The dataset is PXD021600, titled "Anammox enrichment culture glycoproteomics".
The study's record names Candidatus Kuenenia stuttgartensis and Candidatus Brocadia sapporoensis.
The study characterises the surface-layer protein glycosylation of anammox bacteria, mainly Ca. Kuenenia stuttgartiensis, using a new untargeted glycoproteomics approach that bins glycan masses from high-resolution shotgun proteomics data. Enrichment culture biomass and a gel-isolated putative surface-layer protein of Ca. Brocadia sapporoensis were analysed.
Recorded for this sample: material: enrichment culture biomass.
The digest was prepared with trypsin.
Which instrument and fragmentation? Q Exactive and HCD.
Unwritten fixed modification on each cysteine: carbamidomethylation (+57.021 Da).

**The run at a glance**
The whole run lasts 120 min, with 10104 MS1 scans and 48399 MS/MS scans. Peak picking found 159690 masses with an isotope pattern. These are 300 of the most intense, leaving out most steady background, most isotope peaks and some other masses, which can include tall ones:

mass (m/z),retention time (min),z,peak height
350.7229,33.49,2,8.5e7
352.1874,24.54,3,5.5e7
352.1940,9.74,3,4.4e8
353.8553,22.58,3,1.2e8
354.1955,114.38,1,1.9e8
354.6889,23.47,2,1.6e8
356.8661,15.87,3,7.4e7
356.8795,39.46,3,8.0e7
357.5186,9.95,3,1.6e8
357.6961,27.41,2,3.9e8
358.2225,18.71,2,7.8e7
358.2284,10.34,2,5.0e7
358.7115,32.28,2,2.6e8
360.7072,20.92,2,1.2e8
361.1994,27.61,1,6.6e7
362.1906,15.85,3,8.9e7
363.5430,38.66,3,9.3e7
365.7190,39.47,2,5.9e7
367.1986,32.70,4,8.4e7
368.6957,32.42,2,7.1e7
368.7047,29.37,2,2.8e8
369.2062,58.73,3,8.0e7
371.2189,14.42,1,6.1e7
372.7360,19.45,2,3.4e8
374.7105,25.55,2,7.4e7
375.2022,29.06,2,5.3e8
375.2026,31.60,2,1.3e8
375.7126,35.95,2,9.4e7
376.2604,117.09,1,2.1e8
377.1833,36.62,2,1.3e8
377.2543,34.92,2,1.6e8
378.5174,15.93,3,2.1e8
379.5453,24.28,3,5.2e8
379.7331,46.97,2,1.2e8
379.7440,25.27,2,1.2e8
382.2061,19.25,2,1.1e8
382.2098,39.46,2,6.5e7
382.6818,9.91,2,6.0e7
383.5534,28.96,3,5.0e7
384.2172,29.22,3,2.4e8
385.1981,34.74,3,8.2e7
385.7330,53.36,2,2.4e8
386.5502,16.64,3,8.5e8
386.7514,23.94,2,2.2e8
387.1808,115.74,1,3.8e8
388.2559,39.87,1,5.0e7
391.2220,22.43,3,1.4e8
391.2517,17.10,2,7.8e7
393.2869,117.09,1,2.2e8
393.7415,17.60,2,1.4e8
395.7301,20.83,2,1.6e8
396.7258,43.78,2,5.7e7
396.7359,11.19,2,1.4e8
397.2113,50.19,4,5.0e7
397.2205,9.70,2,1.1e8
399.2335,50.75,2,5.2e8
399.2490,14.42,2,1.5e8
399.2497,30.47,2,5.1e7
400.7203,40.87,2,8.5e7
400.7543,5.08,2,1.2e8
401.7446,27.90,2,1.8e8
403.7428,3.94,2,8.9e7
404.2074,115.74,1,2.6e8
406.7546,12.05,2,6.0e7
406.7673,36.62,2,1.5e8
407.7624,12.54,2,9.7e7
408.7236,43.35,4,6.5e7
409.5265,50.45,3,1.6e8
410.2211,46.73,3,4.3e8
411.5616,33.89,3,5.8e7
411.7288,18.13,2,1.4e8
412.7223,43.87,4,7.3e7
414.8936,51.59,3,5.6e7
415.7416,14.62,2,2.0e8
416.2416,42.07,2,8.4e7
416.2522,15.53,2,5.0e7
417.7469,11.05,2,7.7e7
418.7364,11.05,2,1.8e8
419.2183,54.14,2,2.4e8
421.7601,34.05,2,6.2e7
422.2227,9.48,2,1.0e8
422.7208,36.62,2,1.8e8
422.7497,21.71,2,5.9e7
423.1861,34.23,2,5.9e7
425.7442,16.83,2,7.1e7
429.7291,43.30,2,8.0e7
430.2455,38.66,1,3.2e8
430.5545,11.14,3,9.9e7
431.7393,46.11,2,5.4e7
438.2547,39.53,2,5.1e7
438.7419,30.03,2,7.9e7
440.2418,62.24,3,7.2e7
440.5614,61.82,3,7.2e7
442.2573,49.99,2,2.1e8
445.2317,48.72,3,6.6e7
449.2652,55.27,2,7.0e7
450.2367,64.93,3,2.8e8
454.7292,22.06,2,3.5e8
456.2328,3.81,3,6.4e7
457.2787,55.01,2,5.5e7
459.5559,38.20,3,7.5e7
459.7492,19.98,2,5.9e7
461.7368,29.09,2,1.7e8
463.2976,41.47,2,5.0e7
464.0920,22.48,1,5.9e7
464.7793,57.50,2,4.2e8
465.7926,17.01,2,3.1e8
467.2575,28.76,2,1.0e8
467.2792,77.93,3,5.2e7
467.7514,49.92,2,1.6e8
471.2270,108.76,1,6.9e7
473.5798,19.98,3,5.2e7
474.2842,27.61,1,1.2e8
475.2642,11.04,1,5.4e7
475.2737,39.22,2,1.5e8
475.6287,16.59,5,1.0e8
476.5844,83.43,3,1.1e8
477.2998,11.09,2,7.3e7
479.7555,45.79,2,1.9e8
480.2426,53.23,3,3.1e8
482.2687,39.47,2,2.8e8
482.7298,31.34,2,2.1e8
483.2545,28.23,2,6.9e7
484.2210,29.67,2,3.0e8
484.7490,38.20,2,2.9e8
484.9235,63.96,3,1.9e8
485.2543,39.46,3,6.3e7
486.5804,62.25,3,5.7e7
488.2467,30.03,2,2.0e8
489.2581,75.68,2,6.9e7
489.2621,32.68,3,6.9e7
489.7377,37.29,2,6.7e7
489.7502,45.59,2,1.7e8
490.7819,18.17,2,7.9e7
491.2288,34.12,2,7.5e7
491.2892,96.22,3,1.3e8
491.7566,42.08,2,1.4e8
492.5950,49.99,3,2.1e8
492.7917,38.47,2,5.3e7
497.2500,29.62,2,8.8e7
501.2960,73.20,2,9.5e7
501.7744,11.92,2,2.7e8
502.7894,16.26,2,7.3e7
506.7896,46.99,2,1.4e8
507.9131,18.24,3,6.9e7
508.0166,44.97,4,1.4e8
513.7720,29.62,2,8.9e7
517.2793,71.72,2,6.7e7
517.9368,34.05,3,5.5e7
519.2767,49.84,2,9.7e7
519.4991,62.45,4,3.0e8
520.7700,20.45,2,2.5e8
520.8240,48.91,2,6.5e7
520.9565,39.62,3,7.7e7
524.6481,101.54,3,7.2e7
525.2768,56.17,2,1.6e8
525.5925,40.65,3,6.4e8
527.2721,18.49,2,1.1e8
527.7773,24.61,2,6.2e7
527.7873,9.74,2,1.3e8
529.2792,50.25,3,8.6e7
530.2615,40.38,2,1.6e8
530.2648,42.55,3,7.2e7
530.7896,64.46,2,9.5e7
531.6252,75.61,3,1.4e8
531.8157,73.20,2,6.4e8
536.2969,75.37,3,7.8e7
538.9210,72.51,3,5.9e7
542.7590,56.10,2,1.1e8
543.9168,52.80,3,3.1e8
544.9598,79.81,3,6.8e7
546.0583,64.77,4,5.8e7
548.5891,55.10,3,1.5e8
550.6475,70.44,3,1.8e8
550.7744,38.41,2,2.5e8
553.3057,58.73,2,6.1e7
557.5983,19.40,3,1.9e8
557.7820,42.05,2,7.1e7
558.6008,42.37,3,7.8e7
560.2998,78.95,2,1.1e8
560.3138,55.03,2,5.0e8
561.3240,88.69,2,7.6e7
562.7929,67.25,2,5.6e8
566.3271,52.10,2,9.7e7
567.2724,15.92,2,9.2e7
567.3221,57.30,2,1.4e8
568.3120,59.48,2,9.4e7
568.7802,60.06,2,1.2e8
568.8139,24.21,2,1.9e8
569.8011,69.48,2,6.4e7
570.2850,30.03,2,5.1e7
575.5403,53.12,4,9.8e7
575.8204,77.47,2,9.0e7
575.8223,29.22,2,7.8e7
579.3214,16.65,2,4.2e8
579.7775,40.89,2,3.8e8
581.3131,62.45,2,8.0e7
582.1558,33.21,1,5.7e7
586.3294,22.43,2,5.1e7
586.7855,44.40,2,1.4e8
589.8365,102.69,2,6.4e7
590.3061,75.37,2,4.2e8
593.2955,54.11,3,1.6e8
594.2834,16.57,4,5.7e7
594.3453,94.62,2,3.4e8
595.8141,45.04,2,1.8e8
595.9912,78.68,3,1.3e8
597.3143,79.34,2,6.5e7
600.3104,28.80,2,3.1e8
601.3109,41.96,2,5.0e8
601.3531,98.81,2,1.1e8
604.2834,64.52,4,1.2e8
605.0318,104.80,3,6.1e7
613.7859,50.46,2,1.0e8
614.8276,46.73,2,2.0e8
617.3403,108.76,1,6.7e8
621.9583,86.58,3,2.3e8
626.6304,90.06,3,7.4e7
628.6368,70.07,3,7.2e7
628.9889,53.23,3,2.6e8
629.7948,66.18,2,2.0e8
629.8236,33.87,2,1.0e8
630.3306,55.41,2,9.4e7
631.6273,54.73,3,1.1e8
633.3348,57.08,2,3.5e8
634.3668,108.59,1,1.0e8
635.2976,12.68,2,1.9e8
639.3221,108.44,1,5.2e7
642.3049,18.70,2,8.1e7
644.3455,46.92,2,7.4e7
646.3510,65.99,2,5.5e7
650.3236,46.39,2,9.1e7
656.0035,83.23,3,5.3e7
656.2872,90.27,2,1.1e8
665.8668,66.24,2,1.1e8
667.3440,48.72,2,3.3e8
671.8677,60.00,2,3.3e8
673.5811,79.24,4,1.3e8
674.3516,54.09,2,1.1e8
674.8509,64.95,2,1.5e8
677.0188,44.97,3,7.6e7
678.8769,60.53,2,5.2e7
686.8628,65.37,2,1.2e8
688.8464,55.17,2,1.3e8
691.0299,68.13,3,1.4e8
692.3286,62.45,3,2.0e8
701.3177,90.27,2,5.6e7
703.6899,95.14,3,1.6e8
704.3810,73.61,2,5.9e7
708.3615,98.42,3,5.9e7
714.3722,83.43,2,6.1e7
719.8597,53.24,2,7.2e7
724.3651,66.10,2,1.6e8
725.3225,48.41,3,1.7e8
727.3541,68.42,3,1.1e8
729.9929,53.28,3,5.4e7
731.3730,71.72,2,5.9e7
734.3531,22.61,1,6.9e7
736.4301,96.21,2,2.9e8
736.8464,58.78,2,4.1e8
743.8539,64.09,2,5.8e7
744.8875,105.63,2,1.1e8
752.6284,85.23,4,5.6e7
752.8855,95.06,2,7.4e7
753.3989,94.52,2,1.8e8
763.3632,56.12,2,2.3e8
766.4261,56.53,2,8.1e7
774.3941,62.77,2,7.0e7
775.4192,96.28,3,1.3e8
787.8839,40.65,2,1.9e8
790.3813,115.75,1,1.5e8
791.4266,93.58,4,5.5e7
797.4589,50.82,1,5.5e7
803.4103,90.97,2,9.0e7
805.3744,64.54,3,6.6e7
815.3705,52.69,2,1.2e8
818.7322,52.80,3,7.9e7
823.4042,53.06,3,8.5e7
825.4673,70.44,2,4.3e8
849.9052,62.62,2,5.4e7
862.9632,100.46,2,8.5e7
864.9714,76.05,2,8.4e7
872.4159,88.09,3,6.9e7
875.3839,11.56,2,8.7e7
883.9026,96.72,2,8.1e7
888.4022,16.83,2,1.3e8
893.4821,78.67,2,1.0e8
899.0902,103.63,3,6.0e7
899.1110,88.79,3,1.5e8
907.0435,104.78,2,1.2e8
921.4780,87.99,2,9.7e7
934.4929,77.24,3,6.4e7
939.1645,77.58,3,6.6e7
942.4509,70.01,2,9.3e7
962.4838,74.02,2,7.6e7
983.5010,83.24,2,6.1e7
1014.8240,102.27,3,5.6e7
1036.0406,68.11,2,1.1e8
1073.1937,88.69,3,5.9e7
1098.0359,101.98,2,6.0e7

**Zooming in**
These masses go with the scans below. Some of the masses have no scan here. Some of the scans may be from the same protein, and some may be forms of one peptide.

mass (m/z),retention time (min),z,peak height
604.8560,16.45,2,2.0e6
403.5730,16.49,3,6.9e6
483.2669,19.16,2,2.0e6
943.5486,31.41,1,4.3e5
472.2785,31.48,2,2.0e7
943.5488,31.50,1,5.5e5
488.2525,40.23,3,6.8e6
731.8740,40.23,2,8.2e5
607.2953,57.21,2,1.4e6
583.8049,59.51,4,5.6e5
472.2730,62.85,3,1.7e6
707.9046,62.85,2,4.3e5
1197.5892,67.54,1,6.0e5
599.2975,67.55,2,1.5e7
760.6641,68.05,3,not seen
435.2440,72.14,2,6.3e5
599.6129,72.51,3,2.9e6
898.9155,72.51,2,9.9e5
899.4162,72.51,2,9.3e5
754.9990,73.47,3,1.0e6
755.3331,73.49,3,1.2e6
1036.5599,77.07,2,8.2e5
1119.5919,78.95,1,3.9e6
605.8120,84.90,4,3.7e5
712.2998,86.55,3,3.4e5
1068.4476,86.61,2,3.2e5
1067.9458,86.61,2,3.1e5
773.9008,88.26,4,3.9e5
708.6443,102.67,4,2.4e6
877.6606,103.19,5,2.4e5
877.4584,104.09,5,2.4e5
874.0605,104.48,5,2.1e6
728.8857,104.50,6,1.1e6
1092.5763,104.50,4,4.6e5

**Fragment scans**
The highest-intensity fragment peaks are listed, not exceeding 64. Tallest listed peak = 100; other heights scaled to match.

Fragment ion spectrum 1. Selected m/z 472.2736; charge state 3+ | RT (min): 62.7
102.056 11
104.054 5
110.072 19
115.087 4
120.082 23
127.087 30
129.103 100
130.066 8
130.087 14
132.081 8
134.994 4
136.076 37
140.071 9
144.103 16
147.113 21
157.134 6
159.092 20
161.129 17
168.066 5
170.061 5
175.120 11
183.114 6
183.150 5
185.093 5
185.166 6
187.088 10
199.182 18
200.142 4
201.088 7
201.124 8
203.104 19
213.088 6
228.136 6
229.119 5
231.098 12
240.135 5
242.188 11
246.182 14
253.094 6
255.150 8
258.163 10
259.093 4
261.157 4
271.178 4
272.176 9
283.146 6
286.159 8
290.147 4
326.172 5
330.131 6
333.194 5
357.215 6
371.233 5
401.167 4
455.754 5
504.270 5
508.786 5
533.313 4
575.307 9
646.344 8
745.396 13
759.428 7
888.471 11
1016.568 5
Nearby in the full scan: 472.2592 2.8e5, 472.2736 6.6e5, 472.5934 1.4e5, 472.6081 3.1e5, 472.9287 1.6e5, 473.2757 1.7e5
Fragment matches:
immonium E: 102.056
y1-H2O: 129.103
y1-NH3: 130.087
y1: 147.113
immonium W: 159.092
y2: 246.182
a2: 258.163
b2: 286.159
AEE internal: 330.131
y3-H2O: 357.215
LKE internal: 371.233
AAEE internal: 401.167
y4: 504.270
y9²⁺: 508.786
y5: 575.307
y6: 646.344
y7: 759.428
y8: 888.471
y9: 1016.568
Interpretation: VWLKELAAEEVK
Reliability: 0.99

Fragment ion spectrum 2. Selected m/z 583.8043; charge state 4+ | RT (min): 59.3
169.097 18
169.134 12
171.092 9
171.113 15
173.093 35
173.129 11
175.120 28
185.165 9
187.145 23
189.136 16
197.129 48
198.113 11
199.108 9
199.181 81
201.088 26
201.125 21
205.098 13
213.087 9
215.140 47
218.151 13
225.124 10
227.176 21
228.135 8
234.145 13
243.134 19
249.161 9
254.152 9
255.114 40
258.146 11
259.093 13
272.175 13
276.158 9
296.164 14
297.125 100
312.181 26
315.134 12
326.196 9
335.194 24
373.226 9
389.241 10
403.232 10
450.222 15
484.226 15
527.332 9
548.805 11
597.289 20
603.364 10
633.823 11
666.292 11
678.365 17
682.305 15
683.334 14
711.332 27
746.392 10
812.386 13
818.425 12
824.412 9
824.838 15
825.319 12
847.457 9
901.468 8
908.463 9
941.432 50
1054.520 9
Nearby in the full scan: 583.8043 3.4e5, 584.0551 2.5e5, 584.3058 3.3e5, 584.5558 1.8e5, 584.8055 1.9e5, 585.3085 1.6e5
Fragment matches:
a2: 215.140
b2-H2O: 225.124
y2: 234.145
b2: 243.134
b3-H2O: 296.164
y3: 335.194
y4: 450.222
y5: 597.289
y6: 711.332
b13-NH3²⁺: 746.392
y7: 824.412
y15-NH3²⁺: 901.468
Interpretation: ELAAEEVKHKEMLLNFDTSK
Reliability: 0.90
Another precursor seems to contribute: LIEEMYLEK (2+, m/z 584.30): b2 227.176, y2 276.158, y3 389.241, y6 812.386, y7 941.432, y8 1054.520

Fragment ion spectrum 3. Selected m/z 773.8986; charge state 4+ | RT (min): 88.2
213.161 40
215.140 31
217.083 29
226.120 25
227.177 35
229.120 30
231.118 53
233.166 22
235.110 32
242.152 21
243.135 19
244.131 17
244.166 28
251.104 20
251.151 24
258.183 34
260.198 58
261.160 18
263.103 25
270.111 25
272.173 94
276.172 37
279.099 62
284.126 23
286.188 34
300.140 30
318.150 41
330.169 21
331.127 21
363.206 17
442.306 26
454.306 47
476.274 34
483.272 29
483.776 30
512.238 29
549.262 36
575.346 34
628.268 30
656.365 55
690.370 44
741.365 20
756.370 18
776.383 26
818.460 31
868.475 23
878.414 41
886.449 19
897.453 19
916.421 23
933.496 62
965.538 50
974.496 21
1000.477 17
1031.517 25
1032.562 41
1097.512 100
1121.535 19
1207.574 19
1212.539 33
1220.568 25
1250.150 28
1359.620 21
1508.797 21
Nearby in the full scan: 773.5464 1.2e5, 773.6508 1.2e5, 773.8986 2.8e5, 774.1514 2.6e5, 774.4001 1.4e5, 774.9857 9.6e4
Fragment matches:
b2: 231.118
y2: 260.198
PGE internal: 284.126
b3-H2O: 300.140
b3: 318.150
ISE internal: 330.169
SFK internal: 363.206
y4: 476.274
y5: 575.346
b6: 690.370
y7: 818.460
y8: 933.496
y9: 1032.562
b11: 1220.568
y22²⁺: 1250.150
y13: 1508.797
Interpretation: VMSFKPGETQDLHISEFLVDKDVSEIK picked at isotope +1
Reliability: 0.90

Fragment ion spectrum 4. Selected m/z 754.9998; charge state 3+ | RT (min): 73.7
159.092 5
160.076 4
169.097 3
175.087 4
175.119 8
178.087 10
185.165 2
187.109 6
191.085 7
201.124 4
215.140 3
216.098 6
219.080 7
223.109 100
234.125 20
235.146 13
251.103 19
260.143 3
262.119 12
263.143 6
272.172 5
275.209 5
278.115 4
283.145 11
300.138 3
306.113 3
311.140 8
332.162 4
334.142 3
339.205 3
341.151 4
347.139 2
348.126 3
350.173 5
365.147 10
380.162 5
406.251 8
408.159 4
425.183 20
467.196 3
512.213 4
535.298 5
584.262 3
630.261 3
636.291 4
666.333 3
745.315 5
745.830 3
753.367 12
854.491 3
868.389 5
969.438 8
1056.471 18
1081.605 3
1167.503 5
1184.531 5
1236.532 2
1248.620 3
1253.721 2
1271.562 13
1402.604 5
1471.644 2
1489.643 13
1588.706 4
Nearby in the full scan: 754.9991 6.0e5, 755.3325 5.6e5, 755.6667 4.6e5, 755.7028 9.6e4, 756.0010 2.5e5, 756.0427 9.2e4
Fragment matches:
VS-H2O internal: 169.097
VS internal: 187.109
SM-CO internal: 191.085
SQ internal: 216.098
SM internal: 219.080
a2: 223.109
NF-CO internal: 234.125
b2: 251.103
MK internal: 260.143
NF internal: 262.119
y2: 275.209
YN internal: 278.115
FY-CO internal: 283.145
SMS internal: 306.113
FY internal: 311.140
YVS-H2O internal: 332.162
b3-H2O: 347.139
SME internal: 348.126
YVS internal: 350.173
b3: 365.147
y3: 406.251
YNF internal: 425.183
b4: 512.213
y4: 535.298
y10-NH3²⁺: 584.262
y11²⁺: 636.291
y5: 666.333
y13²⁺: 745.315
y6: 753.367
y7: 868.389
y8: 969.438
y9: 1056.471
y10-NH3: 1167.503
y10: 1184.531
y11: 1271.562
y12: 1402.604
y13: 1489.643
y14: 1588.706
Interpretation: SYNFYVSMSQSTDSMEMKK
Reliability: 0.99

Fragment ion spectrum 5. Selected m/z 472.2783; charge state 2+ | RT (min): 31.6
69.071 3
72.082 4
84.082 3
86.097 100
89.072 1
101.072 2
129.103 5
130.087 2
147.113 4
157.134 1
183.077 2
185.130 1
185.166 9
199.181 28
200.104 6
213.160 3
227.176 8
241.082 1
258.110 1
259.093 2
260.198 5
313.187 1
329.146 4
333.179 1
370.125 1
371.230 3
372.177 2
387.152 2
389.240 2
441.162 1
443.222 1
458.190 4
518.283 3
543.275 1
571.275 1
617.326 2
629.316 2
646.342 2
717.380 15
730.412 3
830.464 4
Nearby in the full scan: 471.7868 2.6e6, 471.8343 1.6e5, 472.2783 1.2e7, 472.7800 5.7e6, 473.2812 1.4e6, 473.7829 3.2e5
Fragment matches:
immonium K-NH3: 84.082
immonium L/I: 86.097
immonium Q: 101.072
y1-H2O: 129.103
y1-NH3: 130.087
y1: 147.113
LA-CO internal: 157.134
LA internal: 185.130
a2: 199.181
AQ internal: 200.104
b2: 227.176
EE-H2O internal: 241.082
QE internal: 258.110
EE internal: 259.093
y2: 260.198
LAQ internal: 313.187
AQE internal: 329.146
y3-H2O: 371.230
EEL internal: 372.177
QEE internal: 387.152
y3: 389.240
AQEE internal: 458.190
y4: 518.283
y5-NH3: 629.316
y5: 646.342
y6: 717.380
y7: 830.464
Interpretation: ILAQEELK
Reliability: 0.99

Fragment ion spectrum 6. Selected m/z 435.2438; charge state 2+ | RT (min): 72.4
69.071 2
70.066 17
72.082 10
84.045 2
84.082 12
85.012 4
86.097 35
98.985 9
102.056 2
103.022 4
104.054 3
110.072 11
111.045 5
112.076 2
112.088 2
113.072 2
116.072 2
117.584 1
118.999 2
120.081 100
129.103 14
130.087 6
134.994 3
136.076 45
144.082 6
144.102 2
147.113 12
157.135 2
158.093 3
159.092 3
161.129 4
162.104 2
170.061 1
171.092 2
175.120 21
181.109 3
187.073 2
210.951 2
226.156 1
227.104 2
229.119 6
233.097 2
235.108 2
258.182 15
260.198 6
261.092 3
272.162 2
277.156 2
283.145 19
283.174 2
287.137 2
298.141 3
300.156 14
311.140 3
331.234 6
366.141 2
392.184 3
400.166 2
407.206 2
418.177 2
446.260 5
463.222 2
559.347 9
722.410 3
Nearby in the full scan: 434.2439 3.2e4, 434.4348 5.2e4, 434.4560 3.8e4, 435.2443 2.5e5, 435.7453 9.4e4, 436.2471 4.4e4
Fragment matches:
immonium K-NH3: 84.082
immonium L/I: 86.097
immonium F: 120.081
y1-H2O: 129.103
y1-NH3: 130.087
immonium Y: 136.076
y1: 147.113
DA internal: 187.073
LD internal: 229.119
y2: 260.198
YL internal: 277.156
a2: 283.145
LDA internal: 300.156
b2: 311.140
y3: 331.234
YLD internal: 392.184
y4: 446.260
YLDA internal: 463.222
y5: 559.347
y6: 722.410
Interpretation: FYLDALK
Reliability: 0.99

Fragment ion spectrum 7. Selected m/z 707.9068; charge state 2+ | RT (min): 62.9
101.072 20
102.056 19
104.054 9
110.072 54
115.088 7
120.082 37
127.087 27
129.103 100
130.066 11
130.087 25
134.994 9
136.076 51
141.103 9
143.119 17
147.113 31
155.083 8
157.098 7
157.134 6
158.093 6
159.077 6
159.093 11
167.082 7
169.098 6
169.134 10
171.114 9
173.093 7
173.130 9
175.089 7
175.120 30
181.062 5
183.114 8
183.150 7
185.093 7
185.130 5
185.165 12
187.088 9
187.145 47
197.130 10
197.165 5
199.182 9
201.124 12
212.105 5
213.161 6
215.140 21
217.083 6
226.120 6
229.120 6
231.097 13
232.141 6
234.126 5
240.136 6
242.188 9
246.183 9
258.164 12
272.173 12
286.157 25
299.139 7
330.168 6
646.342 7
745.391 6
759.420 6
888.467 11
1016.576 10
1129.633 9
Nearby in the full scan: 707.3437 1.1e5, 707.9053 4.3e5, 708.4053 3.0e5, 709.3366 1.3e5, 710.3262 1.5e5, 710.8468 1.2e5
The same neutral mass as scan 1, in a different charge state and at about the same time. Shared peaks include that scan's b2, y1, y2, y6, y7, y8 and y9.
Fragment matches:
immonium E: 102.056
y1-H2O: 129.103
y1-NH3: 130.087
y1: 147.113
immonium W: 159.093
y2: 246.183
a2: 258.164
b2: 286.157
y6: 646.342
y7: 759.420
y8: 888.467
y9: 1016.576
y10: 1129.633
Interpretation: VWLKELAAEEVK
Reliability: 0.99

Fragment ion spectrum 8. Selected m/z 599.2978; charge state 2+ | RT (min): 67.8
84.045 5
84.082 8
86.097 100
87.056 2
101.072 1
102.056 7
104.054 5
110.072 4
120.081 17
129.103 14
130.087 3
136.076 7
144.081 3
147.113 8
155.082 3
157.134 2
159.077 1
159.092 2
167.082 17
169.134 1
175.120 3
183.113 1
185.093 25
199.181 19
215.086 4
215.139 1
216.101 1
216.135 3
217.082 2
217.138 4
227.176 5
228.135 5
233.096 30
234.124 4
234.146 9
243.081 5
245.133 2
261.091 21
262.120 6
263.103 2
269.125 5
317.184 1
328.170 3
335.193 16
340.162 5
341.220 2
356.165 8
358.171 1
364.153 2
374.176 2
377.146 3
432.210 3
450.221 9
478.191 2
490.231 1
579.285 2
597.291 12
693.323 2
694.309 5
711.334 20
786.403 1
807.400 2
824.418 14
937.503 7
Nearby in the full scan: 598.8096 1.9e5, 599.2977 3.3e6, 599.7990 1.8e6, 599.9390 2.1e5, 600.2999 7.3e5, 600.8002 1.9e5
Compared with scan 2, this peptide measures about 1134.61 Da lighter. Shared peaks include that scan's y2, y3, y4, y5, y6 and y7.
Fragment matches:
immonium E-H2O: 84.045
immonium K-NH3: 84.082
immonium L/I: 86.097
immonium N: 87.056
a1: 102.056
immonium M: 104.054
immonium F: 120.081
y1-H2O: 129.103
y1-NH3: 130.087
y1: 147.113
LL-CO internal: 199.181
y2-H2O: 216.135
DT internal: 217.082
ML-CO internal: 217.138
LL internal: 227.176
LN internal: 228.135
a2: 233.096
NF-CO internal: 234.124
y2: 234.146
b2-H2O: 243.081
ML internal: 245.133
b2: 261.091
NF internal: 262.120
FD internal: 263.103
y3-H2O: 317.184
y3: 335.193
LLN internal: 341.220
FDT internal: 364.153
b3: 374.176
NFD internal: 377.146
y4-H2O: 432.210
y4: 450.221
NFDT internal: 478.191
LNFD internal: 490.231
y5-H2O: 579.285
y5: 597.291
y6-H2O: 693.323
y6-NH3: 694.309
y6: 711.334
y7: 824.418
y8: 937.503
Interpretation: EMLLNFDTSK
Reliability: 0.99

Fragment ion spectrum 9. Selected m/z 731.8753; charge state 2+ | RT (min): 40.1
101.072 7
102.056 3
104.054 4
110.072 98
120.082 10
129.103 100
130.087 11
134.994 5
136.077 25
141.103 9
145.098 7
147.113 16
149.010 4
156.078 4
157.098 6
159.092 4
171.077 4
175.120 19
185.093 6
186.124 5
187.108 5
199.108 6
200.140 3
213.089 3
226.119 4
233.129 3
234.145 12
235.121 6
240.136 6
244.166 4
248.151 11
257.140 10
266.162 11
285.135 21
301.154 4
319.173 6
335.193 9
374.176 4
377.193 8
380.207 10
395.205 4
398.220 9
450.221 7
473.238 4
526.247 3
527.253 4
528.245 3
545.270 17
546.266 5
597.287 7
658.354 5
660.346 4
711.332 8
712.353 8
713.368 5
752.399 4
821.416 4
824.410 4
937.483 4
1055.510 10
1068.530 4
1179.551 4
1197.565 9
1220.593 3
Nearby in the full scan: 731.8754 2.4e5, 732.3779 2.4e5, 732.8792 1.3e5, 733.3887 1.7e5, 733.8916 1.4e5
Relative to scan 8, this peptide measures about 265.15 Da heavier. The peaks in common include that scan's y1, y2, y3, y4, y5, y6 and y7. Moved by the same mass: that scan's b2 to 526.247 (b4 here).
Fragment matches:
immonium E: 102.056
immonium M: 104.054
immonium H: 110.072
immonium F: 120.082
y1-H2O: 129.103
y1-NH3: 130.087
y1: 147.113
y2: 234.145
b2-H2O: 248.151
b2: 266.162
y3: 335.193
EML internal: 374.176
b3-H2O: 377.193
b3: 395.205
y4: 450.221
b4: 526.247
y5: 597.287
y6: 711.332
y7: 824.410
y9: 1068.530
Interpretation: HKEMLLNFDTSK
Reliability: 0.99

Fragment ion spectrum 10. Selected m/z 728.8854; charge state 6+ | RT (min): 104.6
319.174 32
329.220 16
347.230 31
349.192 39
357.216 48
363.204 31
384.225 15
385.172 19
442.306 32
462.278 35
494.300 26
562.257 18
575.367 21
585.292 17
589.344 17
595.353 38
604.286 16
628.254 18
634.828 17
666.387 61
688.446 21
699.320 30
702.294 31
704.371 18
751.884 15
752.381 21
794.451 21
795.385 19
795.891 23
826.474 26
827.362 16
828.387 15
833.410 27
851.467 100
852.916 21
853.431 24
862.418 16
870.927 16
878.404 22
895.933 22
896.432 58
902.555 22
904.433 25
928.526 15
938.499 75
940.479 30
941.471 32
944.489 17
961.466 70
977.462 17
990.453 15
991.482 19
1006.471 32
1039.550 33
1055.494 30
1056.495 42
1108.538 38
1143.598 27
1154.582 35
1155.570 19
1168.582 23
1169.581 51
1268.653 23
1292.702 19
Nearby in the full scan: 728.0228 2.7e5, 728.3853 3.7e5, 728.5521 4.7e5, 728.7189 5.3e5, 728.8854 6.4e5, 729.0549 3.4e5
Fragment matches:
y3: 349.192
y4: 462.278
y5: 575.367
y10²⁺: 589.344
y6: 688.446
y8: 902.555
b9: 977.462
y11: 1292.702
Interpretation: VMSFKPGETQDLHISEFLVDKDVSEIKDFQDVLIIAMK picked at isotope +3
Reliability: 0.60

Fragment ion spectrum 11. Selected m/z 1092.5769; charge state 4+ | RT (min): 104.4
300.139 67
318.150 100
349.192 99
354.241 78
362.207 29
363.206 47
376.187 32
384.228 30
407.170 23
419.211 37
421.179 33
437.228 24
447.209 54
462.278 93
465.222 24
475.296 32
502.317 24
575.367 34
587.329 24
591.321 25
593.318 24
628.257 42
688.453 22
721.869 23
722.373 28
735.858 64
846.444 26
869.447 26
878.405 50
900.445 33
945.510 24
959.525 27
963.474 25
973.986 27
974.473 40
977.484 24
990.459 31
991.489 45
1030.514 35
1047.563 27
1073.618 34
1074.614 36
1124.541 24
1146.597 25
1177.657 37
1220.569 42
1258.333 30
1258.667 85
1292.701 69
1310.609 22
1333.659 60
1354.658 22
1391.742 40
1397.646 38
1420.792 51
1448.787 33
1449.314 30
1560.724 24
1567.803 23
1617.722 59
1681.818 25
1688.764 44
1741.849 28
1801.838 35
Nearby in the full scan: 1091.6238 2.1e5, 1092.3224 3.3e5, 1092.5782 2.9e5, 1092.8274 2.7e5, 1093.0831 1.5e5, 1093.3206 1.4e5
Fragment matches:
b3-H2O: 300.139
b3: 318.150
y3: 349.192
SFK internal: 363.206
a4: 437.228
b4-H2O: 447.209
y4: 462.278
b4: 465.222
y5: 575.367
b5: 593.318
y6: 688.453
b13²⁺: 735.858
b16²⁺: 900.445
b17²⁺: 973.986
b9: 977.484
b18²⁺: 1030.514
y10: 1177.657
b11: 1220.569
y33³⁺: 1258.333
y33³⁺ M+1: 1258.667
y11: 1292.701
b12: 1333.659
y24²⁺: 1391.742
y12: 1420.792
Interpretation: VMSFKPGETQDLHISEFLVDKDVSEIKDFQDVLIIAMK picked at isotope +2
Reliability: 0.90

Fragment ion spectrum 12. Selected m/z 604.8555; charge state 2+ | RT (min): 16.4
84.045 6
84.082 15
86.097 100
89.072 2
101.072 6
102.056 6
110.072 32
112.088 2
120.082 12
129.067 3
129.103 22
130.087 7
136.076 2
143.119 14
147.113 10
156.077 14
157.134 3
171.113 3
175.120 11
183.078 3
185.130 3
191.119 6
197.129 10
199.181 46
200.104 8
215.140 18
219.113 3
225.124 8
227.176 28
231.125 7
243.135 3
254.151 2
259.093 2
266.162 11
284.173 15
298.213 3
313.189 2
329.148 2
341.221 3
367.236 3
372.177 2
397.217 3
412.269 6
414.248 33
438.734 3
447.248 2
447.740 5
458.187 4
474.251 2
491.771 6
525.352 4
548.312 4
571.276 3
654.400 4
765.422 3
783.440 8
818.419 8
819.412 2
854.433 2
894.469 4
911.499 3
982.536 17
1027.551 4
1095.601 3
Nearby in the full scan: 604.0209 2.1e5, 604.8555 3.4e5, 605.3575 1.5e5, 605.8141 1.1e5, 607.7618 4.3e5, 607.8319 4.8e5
Relative to scan 5, this peptide measures about 265.15 Da heavier. Shared peaks include that scan's b2 and y1. Shifted by that mass: scan 5's y2 to 525.352 (y4 here), y3 to 654.400 (y5 here), y4 to 783.440 (y6 here), y5 to 911.499 (y7 here), y6 to 982.536 (y8 here).
Fragment matches:
immonium E-H2O: 84.045
immonium K-NH3: 84.082
immonium L/I: 86.097
immonium Q: 101.072
immonium E: 102.056
immonium H: 110.072
y1-H2O: 129.103
y1-NH3: 130.087
y1: 147.113
LA-CO internal: 157.134
LA internal: 185.130
a2: 199.181
AQ internal: 200.104
EL-CO internal: 215.140
EL-H2O internal: 225.124
b2: 227.176
EL internal: 243.135
EE internal: 259.093
y2-H2O: 266.162
y2: 284.173
b3: 298.213
LAQ internal: 313.189
AQE internal: 329.148
EEL internal: 372.177
y3: 412.269
y7-H2O²⁺: 447.248
y7-NH3²⁺: 447.740
AQEE internal: 458.187
y8²⁺: 491.771
y4: 525.352
y9²⁺: 548.312
y5: 654.400
y6-H2O: 765.422
y6: 783.440
y7-NH3: 894.469
y7: 911.499
y8: 982.536
Interpretation: ILAQEELKHK
Reliability: 0.99

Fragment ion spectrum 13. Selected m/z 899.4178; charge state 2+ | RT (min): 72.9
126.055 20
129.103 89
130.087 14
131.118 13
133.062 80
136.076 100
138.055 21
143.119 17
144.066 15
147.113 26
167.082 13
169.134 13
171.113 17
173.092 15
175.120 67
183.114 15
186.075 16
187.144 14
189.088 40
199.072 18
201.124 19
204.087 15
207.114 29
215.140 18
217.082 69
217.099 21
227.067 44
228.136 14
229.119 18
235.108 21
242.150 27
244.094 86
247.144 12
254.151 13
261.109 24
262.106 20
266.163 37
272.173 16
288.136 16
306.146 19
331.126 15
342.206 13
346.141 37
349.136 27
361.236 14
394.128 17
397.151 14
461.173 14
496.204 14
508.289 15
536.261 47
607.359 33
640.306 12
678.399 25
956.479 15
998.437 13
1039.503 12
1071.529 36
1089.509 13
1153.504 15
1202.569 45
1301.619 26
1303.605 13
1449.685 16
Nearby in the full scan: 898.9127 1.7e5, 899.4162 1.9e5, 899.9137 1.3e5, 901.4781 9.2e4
Fragment matches:
y1: 133.062
immonium Y: 136.076
y2-H2O: 244.094
y2: 262.106
b2: 266.163
y3-H2O: 331.126
LEV internal: 342.206
y3: 349.136
b3-H2O: 361.236
YDD internal: 394.128
DDMV internal: 461.173
y4: 496.204
b4: 508.289
b9²⁺: 536.261
b5: 607.359
b6: 678.399
b8: 956.479
b9: 1071.529
b10: 1202.569
b11: 1301.619
Interpretation: HKLEVAYDDMVFSEN picked at isotope +1
Reliability: 0.99

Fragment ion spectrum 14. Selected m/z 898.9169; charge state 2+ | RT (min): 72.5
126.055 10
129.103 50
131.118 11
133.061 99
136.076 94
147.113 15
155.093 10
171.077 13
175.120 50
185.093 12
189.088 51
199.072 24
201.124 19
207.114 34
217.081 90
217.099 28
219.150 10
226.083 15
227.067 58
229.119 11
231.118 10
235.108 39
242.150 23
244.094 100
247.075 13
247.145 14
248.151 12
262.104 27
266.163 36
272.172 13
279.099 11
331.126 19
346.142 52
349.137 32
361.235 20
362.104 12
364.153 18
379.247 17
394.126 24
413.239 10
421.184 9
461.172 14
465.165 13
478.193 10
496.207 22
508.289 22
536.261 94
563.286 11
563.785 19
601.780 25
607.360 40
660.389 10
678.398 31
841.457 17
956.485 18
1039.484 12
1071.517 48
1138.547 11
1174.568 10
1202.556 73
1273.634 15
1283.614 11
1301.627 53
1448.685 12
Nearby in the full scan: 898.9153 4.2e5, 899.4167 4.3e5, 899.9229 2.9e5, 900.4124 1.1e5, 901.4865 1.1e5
Fragment matches:
y1: 133.061
immonium Y: 136.076
SE-CO internal: 189.088
SE-H2O internal: 199.072
EV-CO internal: 201.124
AY-CO internal: 207.114
SE internal: 217.081
VF-CO internal: 219.150
EV internal: 229.119
MV internal: 231.118
AY internal: 235.108
y2-H2O: 244.094
DM internal: 247.075
VF internal: 247.145
b2-H2O: 248.151
y2: 262.104
b2: 266.163
YD internal: 279.099
y3-H2O: 331.126
DMV internal: 346.142
y3: 349.137
b3-H2O: 361.235
DDM internal: 362.104
FSE internal: 364.153
b3: 379.247
YDD internal: 394.126
LEVA internal: 413.239
DDMV internal: 461.172
AYDD internal: 465.165
y4-H2O: 478.193
y4: 496.207
b4: 508.289
b9²⁺: 536.261
b10²⁺: 601.780
b5: 607.360
b6-H2O: 660.389
b6: 678.398
b7: 841.457
b8: 956.485
b9: 1071.517
a10: 1174.568
b10: 1202.556
a11: 1273.634
b11-H2O: 1283.614
b11: 1301.627
b12: 1448.685
Interpretation: HKLEVAYDDMVFSEN
Reliability: 0.99

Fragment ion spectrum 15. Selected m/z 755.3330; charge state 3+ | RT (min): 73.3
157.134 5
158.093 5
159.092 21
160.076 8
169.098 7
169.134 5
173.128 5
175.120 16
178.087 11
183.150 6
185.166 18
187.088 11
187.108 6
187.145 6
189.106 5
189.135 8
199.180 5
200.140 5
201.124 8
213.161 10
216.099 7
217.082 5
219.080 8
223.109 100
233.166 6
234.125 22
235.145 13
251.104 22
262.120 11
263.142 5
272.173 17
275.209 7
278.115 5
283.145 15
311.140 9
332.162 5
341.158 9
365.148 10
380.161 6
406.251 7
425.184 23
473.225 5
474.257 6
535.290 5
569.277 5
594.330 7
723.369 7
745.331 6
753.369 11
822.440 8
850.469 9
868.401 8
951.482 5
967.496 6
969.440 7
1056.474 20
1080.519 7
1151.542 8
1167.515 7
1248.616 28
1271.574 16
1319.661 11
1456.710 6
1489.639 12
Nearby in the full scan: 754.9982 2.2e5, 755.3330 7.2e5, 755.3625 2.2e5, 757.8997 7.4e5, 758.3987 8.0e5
Fragment matches:
a2: 223.109
b2: 251.104
y2: 275.209
b3: 365.148
y3: 406.251
YNF internal: 425.184
y4: 535.290
y13²⁺: 745.331
y6: 753.369
y7: 868.401
y8: 969.440
y9: 1056.474
y10-NH3: 1167.515
y11: 1271.574
y13: 1489.639
Interpretation: SYNFYVSMSQSTDSMEMKK picked at isotope +1
Reliability: 0.99

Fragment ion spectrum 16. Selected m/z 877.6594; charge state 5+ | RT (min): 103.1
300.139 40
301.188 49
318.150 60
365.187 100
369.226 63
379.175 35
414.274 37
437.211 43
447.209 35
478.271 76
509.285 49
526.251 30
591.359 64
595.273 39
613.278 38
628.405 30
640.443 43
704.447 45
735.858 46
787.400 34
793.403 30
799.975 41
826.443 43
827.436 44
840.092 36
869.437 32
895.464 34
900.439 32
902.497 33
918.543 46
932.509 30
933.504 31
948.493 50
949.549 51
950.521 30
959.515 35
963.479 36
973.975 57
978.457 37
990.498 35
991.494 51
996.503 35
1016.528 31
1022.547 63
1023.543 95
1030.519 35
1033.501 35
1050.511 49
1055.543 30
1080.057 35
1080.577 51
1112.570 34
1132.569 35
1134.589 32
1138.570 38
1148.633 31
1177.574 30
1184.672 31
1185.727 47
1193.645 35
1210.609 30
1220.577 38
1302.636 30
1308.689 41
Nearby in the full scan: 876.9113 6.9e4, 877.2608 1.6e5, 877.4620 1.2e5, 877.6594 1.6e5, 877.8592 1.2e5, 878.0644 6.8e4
Fragment matches:
b3-H2O: 300.139
y3-CH4SO: 301.188
b3: 318.150
y3: 365.187
y4-CH4SO: 414.274
b4-H2O: 447.209
y4: 478.271
y5: 591.359
y6-CH4SO: 640.443
y6: 704.447
b13²⁺: 735.858
b16²⁺: 900.439
y8: 918.543
y24³⁺: 933.504
b17²⁺: 973.975
b18²⁺: 1030.519
b19²⁺: 1080.057
b29³⁺: 1112.570
y10: 1193.645
b11: 1220.577
y11: 1308.689
Interpretation: VMSFKPGETQDLHISEFLVDKDVSEIKDFQDVLIIAM[Oxidation]K picked at isotope +3
Reliability: 0.85

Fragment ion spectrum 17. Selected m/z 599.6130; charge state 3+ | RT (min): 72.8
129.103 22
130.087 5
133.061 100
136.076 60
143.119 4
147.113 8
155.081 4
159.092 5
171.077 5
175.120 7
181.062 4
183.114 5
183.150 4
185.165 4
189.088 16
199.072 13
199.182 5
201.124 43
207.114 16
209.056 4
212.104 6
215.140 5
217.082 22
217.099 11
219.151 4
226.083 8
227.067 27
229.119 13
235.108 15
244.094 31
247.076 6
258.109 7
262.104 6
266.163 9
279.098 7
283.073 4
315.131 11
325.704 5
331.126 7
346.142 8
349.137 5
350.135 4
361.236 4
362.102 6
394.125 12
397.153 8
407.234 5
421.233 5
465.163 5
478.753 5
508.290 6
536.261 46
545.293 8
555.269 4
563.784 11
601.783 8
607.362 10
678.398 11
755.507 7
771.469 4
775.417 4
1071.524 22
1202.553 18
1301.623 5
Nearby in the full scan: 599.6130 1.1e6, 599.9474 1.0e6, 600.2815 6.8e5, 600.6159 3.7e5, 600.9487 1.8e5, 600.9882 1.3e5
The same neutral mass as scan 14, at another charge and at about the same time. Shared peaks include that scan's b9, b9²⁺, b10, b10²⁺, b11, y1, y2 and y3.
Fragment matches:
y1: 133.061
immonium Y: 136.076
SE-CO internal: 189.088
SE-H2O internal: 199.072
EV-CO internal: 201.124
AY-CO internal: 207.114
SE internal: 217.082
EV internal: 229.119
AY internal: 235.108
y2-H2O: 244.094
DM internal: 247.076
y2: 262.104
b2: 266.163
YD internal: 279.098
y3-H2O: 331.126
DMV internal: 346.142
y3: 349.137
AYD internal: 350.135
b3-H2O: 361.236
DDM internal: 362.102
YDD internal: 394.125
b7²⁺: 421.233
AYDD internal: 465.163
b8²⁺: 478.753
b4: 508.290
b9²⁺: 536.261
b10²⁺: 601.783
b5: 607.362
b6: 678.398
b9: 1071.524
b10: 1202.553
b11: 1301.623
Interpretation: HKLEVAYDDMVFSEN
Reliability: 0.99

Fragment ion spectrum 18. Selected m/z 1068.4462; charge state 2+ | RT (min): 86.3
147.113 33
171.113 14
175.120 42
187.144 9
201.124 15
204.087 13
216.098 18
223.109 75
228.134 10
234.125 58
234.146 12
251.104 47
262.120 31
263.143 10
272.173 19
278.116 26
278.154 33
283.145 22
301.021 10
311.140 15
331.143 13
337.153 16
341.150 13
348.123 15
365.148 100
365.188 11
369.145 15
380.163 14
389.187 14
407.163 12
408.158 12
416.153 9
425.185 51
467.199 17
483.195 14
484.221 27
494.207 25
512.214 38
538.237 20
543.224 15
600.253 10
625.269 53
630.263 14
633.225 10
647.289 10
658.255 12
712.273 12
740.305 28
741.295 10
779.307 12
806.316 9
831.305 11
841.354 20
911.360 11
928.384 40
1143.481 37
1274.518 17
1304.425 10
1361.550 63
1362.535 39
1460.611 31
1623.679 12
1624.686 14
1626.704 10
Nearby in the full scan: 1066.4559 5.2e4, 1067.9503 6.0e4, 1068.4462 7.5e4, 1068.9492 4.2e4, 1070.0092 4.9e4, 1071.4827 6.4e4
Fragment matches:
y1: 147.113
SQ internal: 216.098
a2: 223.109
NF-CO internal: 234.125
b2: 251.104
NF internal: 262.120
YN internal: 278.116
y2: 278.154
FY-CO internal: 283.145
FY internal: 311.140
a3: 337.153
b3-NH3: 348.123
b3: 365.148
y3-H2O: 389.187
YNF internal: 425.185
a4: 484.221
b4-H2O: 494.207
b4: 512.214
y4: 538.237
y5: 625.269
b5-NH3: 658.255
y6: 740.305
y7: 841.354
y8-NH3: 911.360
y8: 928.384
y10: 1143.481
y11: 1274.518
y12: 1361.550
y13: 1460.611
y14: 1623.679
y14 M+1: 1624.686
Interpretation: SYNFYVSMSQSTDSMEMK picked at isotope +1
Reliability: 0.99

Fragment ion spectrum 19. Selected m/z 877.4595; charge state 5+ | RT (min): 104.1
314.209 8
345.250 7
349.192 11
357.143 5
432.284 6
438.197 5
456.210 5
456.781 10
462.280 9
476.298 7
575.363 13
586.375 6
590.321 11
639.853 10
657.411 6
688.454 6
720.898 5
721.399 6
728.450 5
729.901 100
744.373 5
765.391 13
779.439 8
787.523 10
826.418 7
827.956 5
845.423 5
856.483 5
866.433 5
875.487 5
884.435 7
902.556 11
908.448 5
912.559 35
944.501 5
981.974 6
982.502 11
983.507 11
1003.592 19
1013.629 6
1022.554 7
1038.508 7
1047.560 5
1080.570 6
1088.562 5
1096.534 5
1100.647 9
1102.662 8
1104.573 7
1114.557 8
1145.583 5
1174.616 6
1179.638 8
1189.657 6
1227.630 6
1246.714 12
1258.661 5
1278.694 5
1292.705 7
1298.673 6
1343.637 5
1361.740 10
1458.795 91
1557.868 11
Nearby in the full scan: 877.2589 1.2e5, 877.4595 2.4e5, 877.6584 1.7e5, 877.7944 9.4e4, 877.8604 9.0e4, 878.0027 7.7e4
Fragment matches:
y3: 349.192
b8-NH3²⁺: 438.197
y4: 462.280
y5: 575.363
y6: 688.454
y7: 787.523
y15²⁺: 875.487
y8: 902.556
b16²⁺: 908.448
b17²⁺: 981.974
b18²⁺: 1038.508
b20²⁺: 1145.583
y11: 1292.705
Interpretation: VM[Oxidation]SFKPGETQDLHISEFLVDKDVSEIKDFQDVLIIAMK picked at isotope +2
Reliability: 0.60
Next best: VMSFKP[Oxidation]GETQDLHISEFLVDKDVSEIKDFQDVLIIAMK picked at isotope +2, 0.25; VMSFKPGETQDLH[Oxidation]ISEFLVDKDVSEIKDFQDVLIIAMK picked at isotope +2, 0.05

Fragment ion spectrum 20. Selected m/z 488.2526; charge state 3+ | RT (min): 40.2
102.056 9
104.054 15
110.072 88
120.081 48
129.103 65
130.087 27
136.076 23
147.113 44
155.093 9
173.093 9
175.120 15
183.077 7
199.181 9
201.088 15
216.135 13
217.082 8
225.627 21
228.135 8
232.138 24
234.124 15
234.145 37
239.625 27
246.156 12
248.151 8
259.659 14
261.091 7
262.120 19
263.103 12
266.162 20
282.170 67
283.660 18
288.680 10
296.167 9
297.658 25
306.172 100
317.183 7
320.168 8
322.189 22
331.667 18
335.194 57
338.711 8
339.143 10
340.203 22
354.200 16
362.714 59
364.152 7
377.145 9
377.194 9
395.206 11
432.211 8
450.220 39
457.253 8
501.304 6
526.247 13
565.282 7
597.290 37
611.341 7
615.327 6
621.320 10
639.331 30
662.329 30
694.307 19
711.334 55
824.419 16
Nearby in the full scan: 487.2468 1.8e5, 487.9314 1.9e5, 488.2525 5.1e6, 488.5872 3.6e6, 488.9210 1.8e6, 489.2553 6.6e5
The same neutral mass as scan 9, at another charge and at about the same time. Recurring here: that scan's b4, y1, y2, y3, y4, y5, y6 and y7.
Fragment matches:
immonium E: 102.056
immonium M: 104.054
immonium H: 110.072
immonium F: 120.081
y1-H2O: 129.103
y1-NH3: 130.087
y1: 147.113
y2-H2O: 216.135
DT internal: 217.082
LN internal: 228.135
NF-CO internal: 234.124
y2: 234.145
b2-H2O: 248.151
EM internal: 261.091
NF internal: 262.120
FD internal: 263.103
b2: 266.162
y3-H2O: 317.183
b5²⁺: 320.168
y3: 335.194
FDT internal: 364.152
NFD internal: 377.145
b3-H2O: 377.194
b3: 395.206
y4-H2O: 432.211
y4: 450.220
b4: 526.247
y5: 597.290
b5-H2O: 621.320
b5: 639.331
y6-NH3: 694.307
y6: 711.334
y7: 824.419
Interpretation: HKEMLLNFDTSK
Reliability: 0.99

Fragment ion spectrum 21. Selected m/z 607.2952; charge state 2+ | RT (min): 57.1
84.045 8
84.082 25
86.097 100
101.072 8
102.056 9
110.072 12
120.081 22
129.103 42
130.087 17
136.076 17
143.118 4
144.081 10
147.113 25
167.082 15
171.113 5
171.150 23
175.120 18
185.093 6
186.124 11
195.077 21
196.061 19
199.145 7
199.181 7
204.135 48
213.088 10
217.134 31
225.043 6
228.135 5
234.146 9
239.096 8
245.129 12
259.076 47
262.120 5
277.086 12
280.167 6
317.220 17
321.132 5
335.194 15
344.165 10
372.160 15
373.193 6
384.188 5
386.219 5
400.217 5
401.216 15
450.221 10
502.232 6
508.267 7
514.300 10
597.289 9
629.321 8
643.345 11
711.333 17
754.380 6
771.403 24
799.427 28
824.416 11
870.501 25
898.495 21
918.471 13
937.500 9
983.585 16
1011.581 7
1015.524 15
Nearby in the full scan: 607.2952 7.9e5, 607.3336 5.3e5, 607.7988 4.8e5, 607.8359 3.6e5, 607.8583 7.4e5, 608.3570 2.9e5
Against scan 8, the neutral mass is about 15.99 Da heavier. The peaks in common include that scan's y1, y2, y3, y4, y5, y6, y7 and y8. Moved by the same mass: that scan's b2 to 277.086.
Fragment matches:
immonium E-H2O: 84.045
immonium K-NH3: 84.082
immonium L/I: 86.097
a1: 102.056
immonium F: 120.081
y1-H2O: 129.103
y1-NH3: 130.087
y1: 147.113
b2-CH4SO: 213.088
y2: 234.146
b2-H2O: 259.076
b2: 277.086
y3: 335.194
b3-H2O: 372.160
y4: 450.221
y5: 597.289
y6: 711.333
y7: 824.416
y8: 937.500
Interpretation: EM[Oxidation]LLNFDTSK
Reliability: 0.99
Another precursor seems to contribute: VVPFQEIPER (2+, m/z 607.34): y1 175.120, b2 199.145, y3 401.216, y4 514.300, y5 643.345, y6 771.403, y7 918.471, y8 1015.524

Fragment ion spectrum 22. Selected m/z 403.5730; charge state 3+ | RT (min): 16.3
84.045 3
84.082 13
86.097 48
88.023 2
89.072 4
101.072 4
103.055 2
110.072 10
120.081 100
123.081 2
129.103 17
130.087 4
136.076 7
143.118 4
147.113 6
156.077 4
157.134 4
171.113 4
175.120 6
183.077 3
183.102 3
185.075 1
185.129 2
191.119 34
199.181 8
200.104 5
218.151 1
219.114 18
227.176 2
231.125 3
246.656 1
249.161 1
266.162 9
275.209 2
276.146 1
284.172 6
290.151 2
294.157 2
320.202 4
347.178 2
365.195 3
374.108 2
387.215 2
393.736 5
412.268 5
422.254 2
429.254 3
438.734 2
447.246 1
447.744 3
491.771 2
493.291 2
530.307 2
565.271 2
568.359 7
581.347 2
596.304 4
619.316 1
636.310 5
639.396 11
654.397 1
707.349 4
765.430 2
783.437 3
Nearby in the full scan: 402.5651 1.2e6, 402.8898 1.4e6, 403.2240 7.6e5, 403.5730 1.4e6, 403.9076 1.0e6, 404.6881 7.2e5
Same neutral mass as scan 12, at another charge and at about the same time. The peaks in common include scan 12's b2, y1, y2, y3, y5, y6 and y8²⁺.
Fragment matches:
immonium E-H2O: 84.045
immonium K-NH3: 84.082
immonium L/I: 86.097
immonium Q: 101.072
immonium H: 110.072
y1-H2O: 129.103
y1-NH3: 130.087
y1: 147.113
a2: 199.181
b2: 227.176
y2-H2O: 266.162
y2: 284.172
y3: 412.268
y7-H2O²⁺: 447.246
y7-NH3²⁺: 447.744
y8²⁺: 491.771
y5: 654.397
y6-H2O: 765.430
y6: 783.437
Interpretation: ILAQEELKHK
Reliability: 0.99

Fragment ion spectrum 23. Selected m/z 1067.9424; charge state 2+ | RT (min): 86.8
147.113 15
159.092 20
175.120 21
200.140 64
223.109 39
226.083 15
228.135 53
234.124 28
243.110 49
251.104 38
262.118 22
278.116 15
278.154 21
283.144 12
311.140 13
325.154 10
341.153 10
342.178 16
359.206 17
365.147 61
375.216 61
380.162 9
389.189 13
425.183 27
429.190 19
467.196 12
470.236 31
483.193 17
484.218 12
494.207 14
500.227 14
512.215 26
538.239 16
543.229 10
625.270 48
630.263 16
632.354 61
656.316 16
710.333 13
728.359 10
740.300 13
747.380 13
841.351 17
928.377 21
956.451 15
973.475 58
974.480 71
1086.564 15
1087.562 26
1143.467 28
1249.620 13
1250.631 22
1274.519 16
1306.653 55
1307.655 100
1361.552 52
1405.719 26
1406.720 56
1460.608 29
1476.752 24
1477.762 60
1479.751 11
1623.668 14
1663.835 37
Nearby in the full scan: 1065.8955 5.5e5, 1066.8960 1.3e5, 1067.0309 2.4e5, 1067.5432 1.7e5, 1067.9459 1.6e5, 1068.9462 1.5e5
Compared with scan 4, the neutral mass is about 128.11 Da lighter. Shared peaks include that scan's b2, b3 and b4. Moved by the same mass: that scan's y5 to 538.239 (y4 here), y6 to 625.270 (y5 here), y9 to 928.377 (y8 here), y11 to 1143.467 (y10 here), y12 to 1274.519 (y11 here).
Fragment matches:
y1: 147.113
a2: 223.109
b2: 251.104
y2: 278.154
b3: 365.147
y3-H2O: 389.189
YNF internal: 425.183
a4: 484.218
b4-H2O: 494.207
b4: 512.215
y4: 538.239
y5: 625.270
y6: 740.300
y7: 841.351
y8: 928.377
y10: 1143.467
y11: 1274.519
y12: 1361.552
y13: 1460.608
y14: 1623.668
Interpretation: SYNFYVSMSQSTDSMEMK
Reliability: 0.99

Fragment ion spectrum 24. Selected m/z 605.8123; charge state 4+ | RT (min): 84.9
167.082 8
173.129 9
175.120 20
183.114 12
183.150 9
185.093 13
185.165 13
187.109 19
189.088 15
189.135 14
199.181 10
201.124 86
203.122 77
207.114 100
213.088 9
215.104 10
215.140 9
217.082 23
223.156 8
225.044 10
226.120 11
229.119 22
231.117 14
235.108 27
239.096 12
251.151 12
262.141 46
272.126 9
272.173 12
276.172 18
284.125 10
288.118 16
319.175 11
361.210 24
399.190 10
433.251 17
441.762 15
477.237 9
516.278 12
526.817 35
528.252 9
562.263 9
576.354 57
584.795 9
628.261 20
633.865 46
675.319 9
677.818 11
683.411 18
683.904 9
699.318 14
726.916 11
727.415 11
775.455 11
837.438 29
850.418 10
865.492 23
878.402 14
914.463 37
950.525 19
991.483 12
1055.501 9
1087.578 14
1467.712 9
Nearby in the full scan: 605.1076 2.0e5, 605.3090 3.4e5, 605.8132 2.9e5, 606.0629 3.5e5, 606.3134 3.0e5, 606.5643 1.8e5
Fragment matches:
a2: 203.122
b2: 231.117
y2: 262.141
PGE internal: 284.125
GET internal: 288.118
y3: 361.210
ISEF internal: 477.237
PGETQD internal: 628.261
y7: 837.438
y16²⁺: 914.463
y8: 950.525
y9: 1087.578
Interpretation: VMSFKPGETQDLHISEFLVDK
Reliability: 0.90

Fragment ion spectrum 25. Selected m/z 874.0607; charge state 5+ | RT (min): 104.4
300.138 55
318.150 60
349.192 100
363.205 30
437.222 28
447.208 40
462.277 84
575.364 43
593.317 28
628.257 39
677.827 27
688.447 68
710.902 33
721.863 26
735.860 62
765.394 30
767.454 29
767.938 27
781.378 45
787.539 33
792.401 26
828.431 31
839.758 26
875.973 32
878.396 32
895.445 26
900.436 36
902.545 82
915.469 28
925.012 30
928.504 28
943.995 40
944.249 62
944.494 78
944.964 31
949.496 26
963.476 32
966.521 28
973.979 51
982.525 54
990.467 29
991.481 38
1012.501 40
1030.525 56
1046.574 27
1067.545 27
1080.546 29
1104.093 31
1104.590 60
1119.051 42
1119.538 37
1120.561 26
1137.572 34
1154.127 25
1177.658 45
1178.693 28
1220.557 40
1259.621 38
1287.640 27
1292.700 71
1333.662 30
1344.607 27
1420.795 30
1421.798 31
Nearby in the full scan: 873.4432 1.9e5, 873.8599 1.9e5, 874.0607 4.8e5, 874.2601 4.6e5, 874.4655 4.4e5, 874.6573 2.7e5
Fragment matches:
b3-H2O: 300.138
b3: 318.150
y3: 349.192
SFK internal: 363.205
b4-H2O: 447.208
y4: 462.277
y5: 575.364
b5: 593.317
PGETQD internal: 628.257
y6: 688.447
y12²⁺: 710.902
b13²⁺: 735.860
y13²⁺: 767.454
b14²⁺: 792.401
b22³⁺: 839.758
b16²⁺: 900.436
y8: 902.545
y16²⁺: 925.012
b17²⁺: 973.979
y17²⁺: 982.525
b18²⁺: 1030.525
y18²⁺: 1046.574
y19²⁺: 1104.093
y19²⁺ M+1: 1104.590
b20²⁺: 1137.572
y10: 1177.658
b11: 1220.557
y11: 1292.700
b12: 1333.662
y12: 1420.795
y12 M+1: 1421.798
Interpretation: VMSFKPGETQDLHISEFLVDKDVSEIKDFQDVLIIAMK picked at isotope +1
Reliability: 0.99

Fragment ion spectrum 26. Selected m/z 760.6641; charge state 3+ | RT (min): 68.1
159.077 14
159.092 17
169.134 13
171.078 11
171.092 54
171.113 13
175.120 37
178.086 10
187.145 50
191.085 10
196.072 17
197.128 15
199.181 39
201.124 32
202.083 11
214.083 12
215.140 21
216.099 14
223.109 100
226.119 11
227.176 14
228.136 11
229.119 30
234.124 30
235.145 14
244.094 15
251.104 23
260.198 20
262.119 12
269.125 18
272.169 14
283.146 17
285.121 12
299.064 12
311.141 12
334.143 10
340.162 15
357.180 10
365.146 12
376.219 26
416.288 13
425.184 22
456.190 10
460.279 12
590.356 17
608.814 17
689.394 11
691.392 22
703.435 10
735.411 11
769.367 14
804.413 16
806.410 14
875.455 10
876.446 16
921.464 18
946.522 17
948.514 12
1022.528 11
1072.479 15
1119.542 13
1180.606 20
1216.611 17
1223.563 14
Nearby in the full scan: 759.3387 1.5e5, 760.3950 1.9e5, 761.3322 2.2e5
Fragment matches: no assignments
Interpretation: no confident match

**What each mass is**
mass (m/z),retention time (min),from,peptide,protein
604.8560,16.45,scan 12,ILAQEELKHK,Uncharacterized protein (Q1PXG4)
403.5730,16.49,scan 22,ILAQEELKHK,Uncharacterized protein (Q1PXG4)
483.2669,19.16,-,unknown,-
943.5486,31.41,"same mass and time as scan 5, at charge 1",ILAQEELK,Uncharacterized protein (Q1PXG4)
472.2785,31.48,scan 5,ILAQEELK,Uncharacterized protein (Q1PXG4)
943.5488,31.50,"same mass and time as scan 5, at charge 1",ILAQEELK,Uncharacterized protein (Q1PXG4)
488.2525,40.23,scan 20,HKEMLLNFDTSK,Uncharacterized protein (Q1PXG4)
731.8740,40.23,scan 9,HKEMLLNFDTSK,Uncharacterized protein (Q1PXG4)
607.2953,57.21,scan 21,EM[Oxidation]LLNFDTSK,Uncharacterized protein (Q1PXG4)
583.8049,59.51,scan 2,ELAAEEVKHKEMLLNFDTSK,Uncharacterized protein (Q1PXG4)
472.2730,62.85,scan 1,VWLKELAAEEVK,Uncharacterized protein (Q1PXG4)
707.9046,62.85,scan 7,VWLKELAAEEVK,Uncharacterized protein (Q1PXG4)
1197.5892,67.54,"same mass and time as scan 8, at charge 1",EMLLNFDTSK,Uncharacterized protein (Q1PXG4)
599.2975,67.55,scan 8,EMLLNFDTSK,Uncharacterized protein (Q1PXG4)
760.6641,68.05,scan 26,unknown,-
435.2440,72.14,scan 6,FYLDALK,Uncharacterized protein (Q1PXG4)
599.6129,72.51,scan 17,HKLEVAYDDMVFSEN,Uncharacterized protein (Q1PXG4)
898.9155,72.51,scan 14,HKLEVAYDDMVFSEN,Uncharacterized protein (Q1PXG4)
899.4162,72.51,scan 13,HKLEVAYDDMVFSEN picked at isotope +1,Uncharacterized protein (Q1PXG4)
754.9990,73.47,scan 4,SYNFYVSMSQSTDSMEMKK,Uncharacterized protein (Q1PXG4)
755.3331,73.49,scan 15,SYNFYVSMSQSTDSMEMKK picked at isotope +1,Uncharacterized protein (Q1PXG4)
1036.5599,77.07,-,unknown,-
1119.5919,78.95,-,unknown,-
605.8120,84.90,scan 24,VMSFKPGETQDLHISEFLVDK,Uncharacterized protein (Q1PXG4)
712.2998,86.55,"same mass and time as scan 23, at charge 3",SYNFYVSMSQSTDSMEMK,Uncharacterized protein (Q1PXG4)
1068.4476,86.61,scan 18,SYNFYVSMSQSTDSMEMK picked at isotope +1,Uncharacterized protein (Q1PXG4)
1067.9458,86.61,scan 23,SYNFYVSMSQSTDSMEMK,Uncharacterized protein (Q1PXG4)
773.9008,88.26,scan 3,VMSFKPGETQDLHISEFLVDKDVSEIK picked at isotope +1,Uncharacterized protein (Q1PXG4)
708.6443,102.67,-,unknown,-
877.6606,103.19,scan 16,VMSFKPGETQDLHISEFLVDKDVSEIKDFQDVLIIAM[Oxidation]K picked at isotope +3,Uncharacterized protein (Q1PXG4)
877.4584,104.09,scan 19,VM[Oxidation]SFKPGETQDLHISEFLVDKDVSEIKDFQDVLIIAMK picked at isotope +2 (site uncertain),Uncharacterized protein (Q1PXG4)
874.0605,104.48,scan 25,VMSFKPGETQDLHISEFLVDKDVSEIKDFQDVLIIAMK picked at isotope +1,Uncharacterized protein (Q1PXG4)
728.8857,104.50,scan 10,VMSFKPGETQDLHISEFLVDKDVSEIKDFQDVLIIAMK picked at isotope +3 (uncertain),"Uncharacterized protein (Q1PXG4), if the peptide is right"
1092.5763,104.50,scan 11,VMSFKPGETQDLHISEFLVDKDVSEIKDFQDVLIIAMK picked at isotope +2,Uncharacterized protein (Q1PXG4)

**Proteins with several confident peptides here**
- Scans 1, 2, 3, 4, 5, 6, 7, 8, 9, 11, 12, 13, 14, 15, 16, 17, 18, 19, 20, 21, 22, 23, 24 and 25: 13 peptides of Uncharacterized protein (KsCSTR_42190, Q1PXG4, Kuenenia stuttgartiensis). These scans cover residues 20-26, 35-96, 101-119 and 123-147 of its 147 residues. Scan 10 may belong here too.